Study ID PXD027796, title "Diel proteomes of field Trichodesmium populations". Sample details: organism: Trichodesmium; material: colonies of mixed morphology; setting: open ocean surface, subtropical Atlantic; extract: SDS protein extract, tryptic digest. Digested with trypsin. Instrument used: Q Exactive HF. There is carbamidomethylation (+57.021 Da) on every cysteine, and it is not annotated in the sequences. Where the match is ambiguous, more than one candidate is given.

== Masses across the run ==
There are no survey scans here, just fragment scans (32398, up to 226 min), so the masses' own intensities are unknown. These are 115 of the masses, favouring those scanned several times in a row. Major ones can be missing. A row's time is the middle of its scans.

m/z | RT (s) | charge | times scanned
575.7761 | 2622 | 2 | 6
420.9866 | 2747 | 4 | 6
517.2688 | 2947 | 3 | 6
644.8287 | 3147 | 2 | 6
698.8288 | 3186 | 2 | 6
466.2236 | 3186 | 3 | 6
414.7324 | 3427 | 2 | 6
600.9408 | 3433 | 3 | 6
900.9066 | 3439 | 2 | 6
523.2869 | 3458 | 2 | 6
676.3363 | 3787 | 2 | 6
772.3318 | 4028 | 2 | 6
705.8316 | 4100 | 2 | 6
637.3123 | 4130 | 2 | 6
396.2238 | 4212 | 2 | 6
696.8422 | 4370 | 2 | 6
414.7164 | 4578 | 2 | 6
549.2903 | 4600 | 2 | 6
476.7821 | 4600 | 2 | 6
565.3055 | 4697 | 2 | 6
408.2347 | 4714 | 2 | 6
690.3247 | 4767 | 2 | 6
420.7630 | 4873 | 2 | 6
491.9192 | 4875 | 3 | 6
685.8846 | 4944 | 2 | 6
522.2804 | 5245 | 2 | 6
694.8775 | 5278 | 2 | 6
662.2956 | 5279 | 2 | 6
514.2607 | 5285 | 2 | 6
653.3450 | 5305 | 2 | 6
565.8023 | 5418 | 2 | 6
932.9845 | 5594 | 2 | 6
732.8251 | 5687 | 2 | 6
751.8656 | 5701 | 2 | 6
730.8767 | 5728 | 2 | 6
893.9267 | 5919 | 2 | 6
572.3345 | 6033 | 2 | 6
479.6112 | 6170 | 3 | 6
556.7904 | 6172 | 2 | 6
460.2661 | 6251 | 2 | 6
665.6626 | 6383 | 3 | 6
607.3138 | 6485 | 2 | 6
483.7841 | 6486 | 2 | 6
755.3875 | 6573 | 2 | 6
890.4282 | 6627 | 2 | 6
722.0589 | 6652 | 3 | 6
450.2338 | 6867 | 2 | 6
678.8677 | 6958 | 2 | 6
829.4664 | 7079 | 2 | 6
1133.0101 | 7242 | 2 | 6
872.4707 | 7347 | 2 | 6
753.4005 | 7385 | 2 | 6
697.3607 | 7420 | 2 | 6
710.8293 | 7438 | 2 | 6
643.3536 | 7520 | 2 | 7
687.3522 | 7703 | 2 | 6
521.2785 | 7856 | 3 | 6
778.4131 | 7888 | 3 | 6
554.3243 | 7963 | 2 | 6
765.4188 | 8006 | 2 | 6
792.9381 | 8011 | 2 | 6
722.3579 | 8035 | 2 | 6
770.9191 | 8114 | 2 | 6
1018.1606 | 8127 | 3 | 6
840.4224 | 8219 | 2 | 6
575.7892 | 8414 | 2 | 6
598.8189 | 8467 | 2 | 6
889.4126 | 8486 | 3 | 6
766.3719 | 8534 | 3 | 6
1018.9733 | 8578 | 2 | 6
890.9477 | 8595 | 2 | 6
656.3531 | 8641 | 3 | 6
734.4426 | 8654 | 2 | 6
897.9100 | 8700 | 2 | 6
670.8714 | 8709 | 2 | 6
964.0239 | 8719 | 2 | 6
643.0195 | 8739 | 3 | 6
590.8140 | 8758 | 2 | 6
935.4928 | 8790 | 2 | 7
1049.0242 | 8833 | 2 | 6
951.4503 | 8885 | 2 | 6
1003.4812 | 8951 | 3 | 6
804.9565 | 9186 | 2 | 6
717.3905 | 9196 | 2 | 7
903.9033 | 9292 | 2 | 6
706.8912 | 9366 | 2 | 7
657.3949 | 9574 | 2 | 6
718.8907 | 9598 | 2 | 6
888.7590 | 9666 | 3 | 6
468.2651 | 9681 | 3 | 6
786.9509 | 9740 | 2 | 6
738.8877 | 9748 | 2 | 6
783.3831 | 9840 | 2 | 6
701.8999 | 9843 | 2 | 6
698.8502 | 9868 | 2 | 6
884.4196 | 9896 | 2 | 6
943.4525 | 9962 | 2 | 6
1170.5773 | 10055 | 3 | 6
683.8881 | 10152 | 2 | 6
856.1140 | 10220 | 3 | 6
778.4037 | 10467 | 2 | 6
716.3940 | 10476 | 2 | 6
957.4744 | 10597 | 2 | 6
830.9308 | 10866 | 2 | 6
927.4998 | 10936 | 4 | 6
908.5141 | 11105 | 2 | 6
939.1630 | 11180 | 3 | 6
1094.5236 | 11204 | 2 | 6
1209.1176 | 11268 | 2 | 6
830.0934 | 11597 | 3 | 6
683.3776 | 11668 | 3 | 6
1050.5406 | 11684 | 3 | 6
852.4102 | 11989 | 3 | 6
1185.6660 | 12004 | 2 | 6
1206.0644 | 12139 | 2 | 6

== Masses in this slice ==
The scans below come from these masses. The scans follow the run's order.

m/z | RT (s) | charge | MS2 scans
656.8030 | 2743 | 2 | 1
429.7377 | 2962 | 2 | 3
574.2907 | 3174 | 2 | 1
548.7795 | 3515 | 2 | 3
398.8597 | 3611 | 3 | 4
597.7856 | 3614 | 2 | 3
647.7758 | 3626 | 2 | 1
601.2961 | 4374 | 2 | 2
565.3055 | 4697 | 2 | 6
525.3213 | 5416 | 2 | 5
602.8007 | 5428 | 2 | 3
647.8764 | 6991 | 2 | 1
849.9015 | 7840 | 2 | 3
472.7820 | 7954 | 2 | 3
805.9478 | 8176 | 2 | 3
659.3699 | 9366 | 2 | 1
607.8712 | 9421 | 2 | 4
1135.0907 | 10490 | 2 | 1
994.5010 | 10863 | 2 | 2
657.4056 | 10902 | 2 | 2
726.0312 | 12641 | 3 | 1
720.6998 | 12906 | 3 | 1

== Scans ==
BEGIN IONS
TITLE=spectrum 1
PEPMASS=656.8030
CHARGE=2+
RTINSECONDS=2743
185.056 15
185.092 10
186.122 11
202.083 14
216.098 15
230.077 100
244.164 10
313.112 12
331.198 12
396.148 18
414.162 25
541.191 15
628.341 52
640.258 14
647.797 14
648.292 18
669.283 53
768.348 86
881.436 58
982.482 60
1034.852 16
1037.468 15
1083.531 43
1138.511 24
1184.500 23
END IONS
Peak identities:
ion	m/z
b2	230.077
y7	768.348
y9	982.482
y8	881.436
y6	669.283
y10	1083.531
b4-H2O	414.162
precursor-NH3(2+)	648.292
NT internal	216.098
precursor-H2O(2+)	647.797
a2	202.083
b3-H2O	313.112
Putative peptide: DNTTIVAEGNEK + a sodium ion in place of a proton (+21.982 Da) (site open) (confidence 0.90)

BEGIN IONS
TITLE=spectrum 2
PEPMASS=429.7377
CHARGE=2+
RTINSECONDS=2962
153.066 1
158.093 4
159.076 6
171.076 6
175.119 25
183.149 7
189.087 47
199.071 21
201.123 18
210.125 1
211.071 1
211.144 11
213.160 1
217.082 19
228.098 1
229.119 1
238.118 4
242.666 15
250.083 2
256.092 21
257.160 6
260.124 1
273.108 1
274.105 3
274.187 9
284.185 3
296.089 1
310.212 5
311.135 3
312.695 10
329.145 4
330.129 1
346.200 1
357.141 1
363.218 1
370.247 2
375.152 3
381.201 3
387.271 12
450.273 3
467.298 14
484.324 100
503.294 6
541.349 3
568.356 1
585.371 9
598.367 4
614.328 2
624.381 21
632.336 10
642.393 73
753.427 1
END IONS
Peak identities:
ion	m/z
y4	484.324
y6	642.393
a2	189.087
y1	175.119
b2-H2O	199.071
y6-H2O	624.381
b3-H2O	256.092
b2	217.082
y4(2+)	242.666
y4-NH3	467.298
y3	387.271
PL internal	211.144
y6-H2O(2+)	312.695
y2	274.187
y5	585.371
PL-CO internal	183.149
y2-NH3	257.160
TG internal	159.076
PLV internal	310.212
y1-NH3	158.093
y5-H2O(2+)	284.185
b4	375.152
b3	274.105
y3-NH3	370.247
y7-H2O(2+)	363.218
b4-H2O	357.141
TGT internal	260.124
LV internal	213.160
Putative peptide: DTGTPLVR (confidence 0.99)

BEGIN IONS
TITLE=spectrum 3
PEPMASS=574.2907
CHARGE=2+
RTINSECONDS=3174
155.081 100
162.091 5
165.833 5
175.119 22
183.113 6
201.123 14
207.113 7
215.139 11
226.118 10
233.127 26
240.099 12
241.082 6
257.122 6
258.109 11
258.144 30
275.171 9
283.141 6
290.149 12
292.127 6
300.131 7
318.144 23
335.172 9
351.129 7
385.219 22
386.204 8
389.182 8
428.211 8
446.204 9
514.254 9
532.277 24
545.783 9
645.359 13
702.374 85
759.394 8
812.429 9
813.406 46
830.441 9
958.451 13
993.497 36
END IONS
Peak identities:
ion	m/z
b2	155.081
y6	702.374
y7-NH3	813.406
y8	993.497
y2-NH3	258.144
y4	532.277
b3	318.144
y3-H2O	385.219
y5	645.359
EQ-H2O internal	240.099
a3	290.149
EQ internal	258.109
y7-H2O	812.429
b4	446.204
y2	275.171
y9(2+)	545.783
y7	830.441
y4-H2O	514.254
QGLE internal	428.211
y3-NH3	386.204
PYQ internal	389.182
b3-H2O	300.131
YQ internal	292.127
QQ internal	257.122
Putative peptide: GPYQGLEQQK (confidence 0.99)

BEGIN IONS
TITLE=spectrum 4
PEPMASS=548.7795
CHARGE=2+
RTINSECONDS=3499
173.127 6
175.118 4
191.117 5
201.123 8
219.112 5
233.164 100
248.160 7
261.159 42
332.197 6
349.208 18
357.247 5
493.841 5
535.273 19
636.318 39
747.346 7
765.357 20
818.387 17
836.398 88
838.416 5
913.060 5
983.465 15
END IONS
Peak identities:
ion	m/z
a2	233.164
y8	836.398
b2	261.159
y6	636.318
y7	765.357
y5	535.273
y3	349.208
y8-H2O	818.387
y9	983.465
y2	248.160
y7-H2O	747.346
b3	332.197
FA internal	219.112
FA-CO internal	191.117
Putative peptide: LFAETGETTK (confidence 0.99)

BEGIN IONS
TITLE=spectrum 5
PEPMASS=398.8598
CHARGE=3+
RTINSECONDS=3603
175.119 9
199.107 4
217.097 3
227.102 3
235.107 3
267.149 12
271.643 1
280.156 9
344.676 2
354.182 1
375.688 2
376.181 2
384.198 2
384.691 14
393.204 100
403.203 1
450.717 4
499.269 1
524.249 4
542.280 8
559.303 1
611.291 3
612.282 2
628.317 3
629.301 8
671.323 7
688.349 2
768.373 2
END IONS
Peak identities:
ion	m/z
y6(2+)	393.204
y6-NH3(2+)	384.691
a2	267.149
y1	175.119
y4(2+)	280.156
y4-NH3	542.280
y5-NH3	671.323
PE-CO internal	199.107
y8(2+)	524.249
y7(2+)	450.717
PENNR internal	611.291
PE internal	227.102
y5(2+)	344.676
y6-NH3	768.373
y6-H2O(2+)	384.198
y5	688.349
y4-NH3(2+)	271.643
y4	559.303
Putative peptide: FFDPENNRR (confidence 0.99)

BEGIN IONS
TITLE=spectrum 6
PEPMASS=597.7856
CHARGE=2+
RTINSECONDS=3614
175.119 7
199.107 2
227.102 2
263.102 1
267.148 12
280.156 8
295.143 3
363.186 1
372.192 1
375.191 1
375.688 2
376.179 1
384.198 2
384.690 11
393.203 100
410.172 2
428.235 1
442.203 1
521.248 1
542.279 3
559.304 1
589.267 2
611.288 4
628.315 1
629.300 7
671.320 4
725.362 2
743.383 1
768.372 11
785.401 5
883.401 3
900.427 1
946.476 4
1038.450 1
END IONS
The same neutral mass as scan 5, in a different charge state and at about the same time. Recurring here: that scan's y1, y4, y4(2+) and y6(2+).
Peak identities:
ion	m/z
y6(2+)	393.203
a2	267.148
y6-NH3	768.372
y6-NH3(2+)	384.690
y4(2+)	280.156
y1	175.119
y6	785.401
PENNR internal	611.288
y5-NH3	671.320
y7-NH3	883.401
b2	295.143
y4-NH3	542.279
b3	410.172
PE internal	227.102
y6-H2O(2+)	384.198
PE-CO internal	199.107
precursor-NH3(2+)	589.267
y7-NH3(2+)	442.203
y3-NH3	428.235
y7	900.427
y4	559.304
FD internal	263.102
Putative peptide: FFDPENNRR (confidence 0.95)

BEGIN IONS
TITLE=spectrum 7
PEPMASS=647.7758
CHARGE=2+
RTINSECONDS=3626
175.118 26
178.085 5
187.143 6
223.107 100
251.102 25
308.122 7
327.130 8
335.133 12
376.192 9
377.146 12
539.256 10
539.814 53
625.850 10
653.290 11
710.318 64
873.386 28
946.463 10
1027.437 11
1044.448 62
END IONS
Peak identities:
ion	m/z
a2	223.107
y7	710.318
y10	1044.448
y8	873.386
y1	175.118
b2	251.102
YGN internal	335.133
y6	653.290
y5	539.256
y4	376.192
b3	308.122
Putative peptide: SYGNYGNYGGSR (confidence 0.99)

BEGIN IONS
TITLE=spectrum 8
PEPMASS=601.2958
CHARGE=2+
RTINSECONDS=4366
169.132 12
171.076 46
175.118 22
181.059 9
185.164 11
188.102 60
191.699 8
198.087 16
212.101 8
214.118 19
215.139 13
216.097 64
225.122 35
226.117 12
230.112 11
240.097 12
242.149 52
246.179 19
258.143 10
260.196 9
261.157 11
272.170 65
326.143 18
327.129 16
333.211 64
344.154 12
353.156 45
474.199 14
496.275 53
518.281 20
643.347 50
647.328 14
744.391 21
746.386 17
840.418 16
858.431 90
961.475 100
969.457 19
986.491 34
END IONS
Peak identities:
ion	m/z
y7	858.431
y3	333.211
b2	216.097
a2	188.102
y4	496.275
y5	643.347
y8	986.491
y6	744.391
y8-NH3	969.457
y2	246.179
b3-H2O	326.143
b2-H2O	198.087
b3-NH3	327.129
y7-H2O	840.418
b3	344.154
TQ internal	230.112
TQ-H2O internal	212.101
Putative peptide: NTQNTFYSVK (confidence 0.99)

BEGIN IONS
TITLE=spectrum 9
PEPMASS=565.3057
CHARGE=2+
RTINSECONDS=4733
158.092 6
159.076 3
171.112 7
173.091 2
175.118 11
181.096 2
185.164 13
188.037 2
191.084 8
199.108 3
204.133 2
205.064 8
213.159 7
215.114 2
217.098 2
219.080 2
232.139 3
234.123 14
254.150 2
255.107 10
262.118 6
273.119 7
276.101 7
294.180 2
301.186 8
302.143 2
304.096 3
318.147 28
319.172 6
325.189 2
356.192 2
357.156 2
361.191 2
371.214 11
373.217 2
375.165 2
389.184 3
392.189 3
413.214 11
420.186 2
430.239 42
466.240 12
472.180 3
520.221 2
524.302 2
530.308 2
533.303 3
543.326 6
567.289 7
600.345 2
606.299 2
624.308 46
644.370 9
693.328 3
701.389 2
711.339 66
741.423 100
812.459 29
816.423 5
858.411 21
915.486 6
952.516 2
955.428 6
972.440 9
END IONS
Peak identities:
ion	m/z
y7	741.423
y4	430.239
y8	812.459
b3	318.147
y1	175.118
y4-NH3	413.214
y7(2+)	371.214
y6	644.370
M(+15.99)A-CO internal	191.084
GM(+15.99) internal	205.064
b2	171.112
GM(+15.99)A internal	276.101
y1-NH3	158.092
y5	543.326
precursor-CH4SO(2+)	533.303
SA internal	159.076
b4	389.184
PT internal	199.108
PT-H2O internal	181.096
b3-CH4SO	254.150
y10-CH4SO	952.516
M(+15.99)A internal	219.080
b4-CH4SO	325.189
a4	361.191
Putative peptide: LGM(+15.99)APTIPSAR (confidence 0.99)

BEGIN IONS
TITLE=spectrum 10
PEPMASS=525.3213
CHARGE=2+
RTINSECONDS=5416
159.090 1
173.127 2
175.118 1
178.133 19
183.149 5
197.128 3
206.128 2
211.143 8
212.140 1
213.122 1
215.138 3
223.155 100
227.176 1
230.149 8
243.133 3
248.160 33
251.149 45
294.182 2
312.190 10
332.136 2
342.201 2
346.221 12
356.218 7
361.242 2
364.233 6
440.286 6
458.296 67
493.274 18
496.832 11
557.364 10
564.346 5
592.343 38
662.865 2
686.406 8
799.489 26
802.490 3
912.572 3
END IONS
Peak identities:
ion	m/z
a2	223.155
y4	458.296
b2	251.149
b5	592.343
y2	248.160
y7	799.489
b4	493.274
b3-H2O	346.221
PLT internal	312.190
y5	557.364
y2-H2O	230.149
y6	686.406
PL internal	211.143
IIE internal	356.218
b3	364.233
y4-H2O	440.286
PL-CO internal	183.149
a5	564.346
y8	912.572
IE internal	243.133
VP internal	197.128
LT internal	215.138
y3	361.242
IEV internal	342.201
PLT-H2O internal	294.182
II internal	227.176
Putative peptide: HIIEVPLTK (confidence 0.99)

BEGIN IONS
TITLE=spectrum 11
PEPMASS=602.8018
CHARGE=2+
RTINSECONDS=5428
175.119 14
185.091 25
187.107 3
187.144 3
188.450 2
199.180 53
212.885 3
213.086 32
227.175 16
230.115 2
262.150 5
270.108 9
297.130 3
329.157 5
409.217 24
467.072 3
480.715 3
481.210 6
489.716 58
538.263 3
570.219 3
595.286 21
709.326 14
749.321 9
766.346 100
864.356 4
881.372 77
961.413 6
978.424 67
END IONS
Peak identities:
ion	m/z
y7	766.346
y8	881.372
y9	978.424
y9(2+)	489.716
a2	199.180
PD internal	213.086
PD-CO internal	185.091
y3	409.217
y5	595.286
b2	227.175
y6	709.326
y1	175.119
y7-NH3	749.321
PDG internal	270.108
y2	262.150
y9-H2O(2+)	480.715
y4	538.263
Putative peptide: LLPDGNGEFSR (confidence 0.99)

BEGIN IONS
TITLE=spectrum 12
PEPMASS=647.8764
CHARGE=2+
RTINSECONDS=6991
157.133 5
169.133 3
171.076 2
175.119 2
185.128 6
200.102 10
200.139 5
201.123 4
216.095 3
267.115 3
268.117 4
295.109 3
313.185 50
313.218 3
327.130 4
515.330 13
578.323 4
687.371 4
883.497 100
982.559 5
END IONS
Peak identities:
ion	m/z
y9	883.497
b3	313.185
y5	515.330
AQ internal	200.102
b2	185.128
y10	982.559
a2	157.133
y7	687.371
y1	175.119
Putative peptide: IAQVPVGDALVGR (confidence 0.99)

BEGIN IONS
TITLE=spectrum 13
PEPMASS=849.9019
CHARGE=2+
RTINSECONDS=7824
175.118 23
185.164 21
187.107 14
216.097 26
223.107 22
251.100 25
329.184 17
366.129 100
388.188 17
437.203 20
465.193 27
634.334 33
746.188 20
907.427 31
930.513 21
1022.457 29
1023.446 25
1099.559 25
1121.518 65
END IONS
Peak identities:
ion	m/z
b3	366.129
y10	1121.518
y5	634.334
y8	907.427
y9	1022.457
b4	465.193
b2	251.100
y1	175.118
a2	223.107
a4	437.203
Putative peptide: SYDVIVDGTDNFPTR (confidence 0.99)

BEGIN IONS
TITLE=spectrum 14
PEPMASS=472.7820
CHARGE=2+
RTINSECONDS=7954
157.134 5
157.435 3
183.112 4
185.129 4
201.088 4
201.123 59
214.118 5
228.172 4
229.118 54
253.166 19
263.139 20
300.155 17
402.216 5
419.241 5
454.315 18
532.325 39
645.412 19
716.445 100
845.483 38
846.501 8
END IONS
Peak identities:
ion	m/z
y6	716.445
a2	201.123
b2	229.118
y4	532.325
y7	845.483
y2	263.139
y5	645.412
AIIR internal	454.315
b3	300.155
AI-CO internal	157.134
y3-NH3	402.216
y3	419.241
AI internal	185.129
EA internal	201.088
Putative peptide: VEAIIRPF (confidence 0.99)

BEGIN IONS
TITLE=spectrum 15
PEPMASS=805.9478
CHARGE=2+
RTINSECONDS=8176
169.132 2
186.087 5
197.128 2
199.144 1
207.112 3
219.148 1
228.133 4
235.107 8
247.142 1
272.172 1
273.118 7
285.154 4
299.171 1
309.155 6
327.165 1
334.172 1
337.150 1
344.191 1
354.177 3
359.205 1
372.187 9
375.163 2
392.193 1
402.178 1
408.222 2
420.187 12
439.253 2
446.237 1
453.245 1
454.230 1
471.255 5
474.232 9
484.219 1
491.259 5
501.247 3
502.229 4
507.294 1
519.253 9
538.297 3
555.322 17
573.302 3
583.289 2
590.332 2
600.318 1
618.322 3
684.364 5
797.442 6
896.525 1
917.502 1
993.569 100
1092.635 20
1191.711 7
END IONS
Peak identities:
ion	m/z
y9	993.569
y10	1092.635
y5	555.322
b4	420.187
b5	519.253
SGQV internal	372.187
b2	235.107
SGQ internal	273.118
y11	1191.711
y7	797.442
GQ internal	186.087
y6	684.364
a5	491.259
GQV internal	285.154
b5-NH3	502.229
QV internal	228.133
b5-H2O	501.247
b6	618.322
y5-NH3	538.297
a2	207.112
a6	590.332
VP-CO internal	169.132
PVIE internal	439.253
VP internal	197.128
b6-H2O	600.318
y8	896.525
VV internal	199.144
a4	392.193
b4-H2O	402.178
y3	359.205
y2	272.172
Putative peptide: FSGQVVPVIEPVSPR (confidence 0.99)

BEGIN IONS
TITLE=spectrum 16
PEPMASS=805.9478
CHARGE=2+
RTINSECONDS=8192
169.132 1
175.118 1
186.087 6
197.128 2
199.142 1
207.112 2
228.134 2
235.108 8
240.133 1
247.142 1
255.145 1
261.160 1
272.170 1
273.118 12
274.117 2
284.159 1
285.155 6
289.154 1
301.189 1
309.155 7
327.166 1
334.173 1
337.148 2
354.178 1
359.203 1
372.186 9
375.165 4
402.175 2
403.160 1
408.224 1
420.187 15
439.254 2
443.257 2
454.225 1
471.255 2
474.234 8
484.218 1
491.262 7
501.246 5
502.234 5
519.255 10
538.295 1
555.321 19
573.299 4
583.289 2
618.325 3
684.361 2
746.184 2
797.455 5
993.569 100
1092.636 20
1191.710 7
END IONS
Same precursor as scan 15 and at about the same time. Recurring here: that scan's y2, y3, y5, y6, y7, y9, y10 and y11.
Peak identities:
ion	m/z
y9	993.569
y10	1092.636
y5	555.321
b4	420.187
SGQ internal	273.118
b5	519.255
SGQV internal	372.186
b2	235.108
y11	1191.710
a5	491.262
GQ internal	186.087
GQV internal	285.155
b5-NH3	502.234
y7	797.455
b5-H2O	501.246
b6	618.325
a2	207.112
b3-H2O	274.117
y6	684.361
QV internal	228.134
b4-H2O	402.175
VP internal	197.128
PVIE internal	439.254
PVS internal	284.159
y3	359.203
y5-NH3	538.295
y2	272.170
b4-NH3	403.160
VV internal	199.142
VP-CO internal	169.132
y2-NH3	255.145
y1	175.118
Putative peptide: FSGQVVPVIEPVSPR (confidence 0.99)

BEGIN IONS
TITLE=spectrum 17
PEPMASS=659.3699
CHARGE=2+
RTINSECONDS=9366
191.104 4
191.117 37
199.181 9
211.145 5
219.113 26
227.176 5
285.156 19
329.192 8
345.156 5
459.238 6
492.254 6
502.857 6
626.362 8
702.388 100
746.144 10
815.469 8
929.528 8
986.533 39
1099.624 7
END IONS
Peak identities:
ion	m/z
y6	702.388
y9	986.533
a2	191.117
b2	219.113
IGN internal	285.156
y8	929.528
y7	815.469
y3	329.192
y10	1099.624
y4	492.254
LP internal	211.145
Putative peptide: AFIGNLPIYRPG (confidence 0.99)

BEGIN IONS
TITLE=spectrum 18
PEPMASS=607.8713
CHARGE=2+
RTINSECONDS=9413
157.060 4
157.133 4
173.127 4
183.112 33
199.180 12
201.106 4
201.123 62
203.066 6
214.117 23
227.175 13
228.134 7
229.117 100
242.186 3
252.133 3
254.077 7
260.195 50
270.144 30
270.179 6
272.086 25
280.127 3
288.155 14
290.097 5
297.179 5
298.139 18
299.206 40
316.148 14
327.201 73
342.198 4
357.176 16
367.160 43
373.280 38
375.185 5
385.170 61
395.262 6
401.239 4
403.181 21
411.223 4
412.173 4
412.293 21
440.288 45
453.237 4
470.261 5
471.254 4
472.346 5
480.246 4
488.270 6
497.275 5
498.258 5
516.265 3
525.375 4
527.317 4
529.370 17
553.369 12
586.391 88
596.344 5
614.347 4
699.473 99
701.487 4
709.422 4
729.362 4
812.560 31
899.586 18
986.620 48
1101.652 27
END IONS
Peak identities:
ion	m/z
b2	229.117
y7	699.473
y6	586.391
LGGV internal	327.201
a2	201.123
b4-H2O	385.170
y2	260.195
y10	986.620
y3	373.280
y8	812.560
y11	1101.652
DSS-H2O internal	272.086
GGV internal	214.117
b4	403.181
y9	899.586
b3-H2O	298.139
y5	529.370
b3	316.148
a3	288.155
LL internal	227.175
LL-CO internal	199.180
LGG internal	228.134
DS internal	203.066
GVI internal	270.179
a5	488.270
b5-H2O	498.258
a4	375.185
y4	472.346
DSS internal	290.097
SSLL internal	401.239
b5	516.265
y2-H2O	242.186
Putative peptide: IDSSLLGGVIIK (confidence 0.99)

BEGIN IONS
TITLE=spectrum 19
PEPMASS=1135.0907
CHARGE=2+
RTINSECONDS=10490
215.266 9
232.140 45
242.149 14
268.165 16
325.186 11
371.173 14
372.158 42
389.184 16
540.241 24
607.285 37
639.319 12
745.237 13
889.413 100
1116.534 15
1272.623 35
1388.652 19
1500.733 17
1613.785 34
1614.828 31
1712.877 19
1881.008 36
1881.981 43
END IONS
Peak identities:
ion	m/z
y8	889.413
y2	232.140
b3-NH3	372.158
y5	607.285
y18	1881.008
y12	1272.623
b5-NH3	540.241
y16	1712.877
y14	1500.733
b3	389.184
PAV internal	268.165
y10	1116.534
b2	242.149
b3-H2O	371.173
b6-NH3	639.319
b3-CH4SO	325.186
Putative peptide: QLM(+15.99)PAVILN(+0.98)GVQVPANPYDGR (confidence 0.90)

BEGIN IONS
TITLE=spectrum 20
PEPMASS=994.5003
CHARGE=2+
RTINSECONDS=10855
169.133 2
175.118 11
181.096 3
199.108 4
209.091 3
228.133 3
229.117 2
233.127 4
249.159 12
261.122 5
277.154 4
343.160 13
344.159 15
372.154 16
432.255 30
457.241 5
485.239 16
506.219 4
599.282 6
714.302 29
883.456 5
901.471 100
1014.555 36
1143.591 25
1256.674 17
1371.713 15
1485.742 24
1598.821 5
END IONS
Peak identities:
ion	m/z
y9	901.471
y10	1014.555
y4	432.255
b6-H2O	714.302
y11	1143.591
y14	1485.742
y12	1256.674
b4-H2O	485.239
b3-H2O	372.154
y13	1371.713
LND internal	343.160
YL-CO internal	249.159
y1	175.118
b5-H2O	599.282
y15	1598.821
PY internal	261.122
y9-H2O	883.456
YL internal	277.154
a2	199.108
YLND internal	506.219
PY-CO internal	233.127
b2-H2O	209.091
LN internal	228.133
DL internal	229.117
Putative peptide: EPYLNDLELPSGLDSGLR (confidence 0.99)

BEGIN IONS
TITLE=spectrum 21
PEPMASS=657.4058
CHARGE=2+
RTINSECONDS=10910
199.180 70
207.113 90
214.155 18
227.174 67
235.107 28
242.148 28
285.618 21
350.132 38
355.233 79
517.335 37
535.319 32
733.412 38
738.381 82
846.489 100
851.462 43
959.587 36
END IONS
Peak identities: no assignments
Putative peptide: no peptide assigned

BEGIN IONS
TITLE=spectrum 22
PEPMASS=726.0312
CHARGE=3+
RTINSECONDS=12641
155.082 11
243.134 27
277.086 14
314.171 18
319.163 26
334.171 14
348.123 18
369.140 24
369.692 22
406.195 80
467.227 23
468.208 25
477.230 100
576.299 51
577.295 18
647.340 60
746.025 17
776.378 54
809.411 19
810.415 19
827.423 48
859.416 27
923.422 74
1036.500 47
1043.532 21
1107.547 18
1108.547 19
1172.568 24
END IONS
Peak identities:
ion	m/z
y5	477.230
y4	406.195
y9	923.422
y7	647.340
y8	776.378
y6	576.299
b9	827.423
y10	1036.500
LE internal	243.134
y9-CH4SO	859.416
y3	319.163
b5-NH3	468.208
b4-NH3	369.140
b5-H2O	467.227
b9-NH3	810.415
b9-H2O	809.411
y11 13C	1108.547
y11	1107.547
M(+15.99)EA internal	348.123
ALE internal	314.171
M(+15.99)E internal	277.086
Putative peptide: QADAVLSAALEAIM(+15.99)EAVASGDK (confidence 0.90)

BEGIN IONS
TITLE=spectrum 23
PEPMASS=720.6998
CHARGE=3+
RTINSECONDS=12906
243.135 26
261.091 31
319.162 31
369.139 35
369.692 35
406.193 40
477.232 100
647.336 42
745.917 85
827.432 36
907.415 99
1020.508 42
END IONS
Compared with scan 22, the neutral mass is about 15.99 Da lighter. Recurring here: that scan's b9, y3, y4, y5 and y7. Shifted by that mass: that scan's y9 to 907.415, y10 to 1020.508.
Peak identities:
ion	m/z
y5	477.232
y9	907.415
y10	1020.508
y7	647.336
y4	406.193
b9	827.432
b4-NH3	369.139
y3	319.162
ME internal	261.091
LE internal	243.135
Putative peptide: QADAVLSAALEAIMEAVASGDK (confidence 0.90)

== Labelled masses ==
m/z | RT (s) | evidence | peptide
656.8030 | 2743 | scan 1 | DNTTIVAEGNEK plus a sodium ion in place of a proton (+21.982 Da), site not determined
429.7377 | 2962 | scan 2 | DTGTPLVR
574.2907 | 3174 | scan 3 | GPYQGLEQQK
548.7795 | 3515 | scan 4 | LFAETGETTK
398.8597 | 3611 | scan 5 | FFDPENNRR
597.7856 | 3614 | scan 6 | FFDPENNRR
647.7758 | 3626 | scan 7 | SYGNYGNYGGSR
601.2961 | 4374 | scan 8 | NTQNTFYSVK
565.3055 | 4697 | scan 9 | LGM(+15.99)APTIPSAR
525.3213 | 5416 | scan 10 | HIIEVPLTK
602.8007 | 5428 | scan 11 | LLPDGNGEFSR
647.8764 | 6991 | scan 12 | IAQVPVGDALVGR
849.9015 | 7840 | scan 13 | SYDVIVDGTDNFPTR
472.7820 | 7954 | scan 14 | VEAIIRPF
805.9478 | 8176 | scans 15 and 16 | FSGQVVPVIEPVSPR
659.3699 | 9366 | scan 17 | AFIGNLPIYRPG
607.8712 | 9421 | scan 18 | IDSSLLGGVIIK
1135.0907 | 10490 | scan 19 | QLM(+15.99)PAVILN(+0.98)GVQVPANPYDGR
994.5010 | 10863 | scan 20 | EPYLNDLELPSGLDSGLR
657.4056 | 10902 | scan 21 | unassigned
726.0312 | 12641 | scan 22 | QADAVLSAALEAIM(+15.99)EAVASGDK
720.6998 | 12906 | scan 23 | QADAVLSAALEAIMEAVASGDK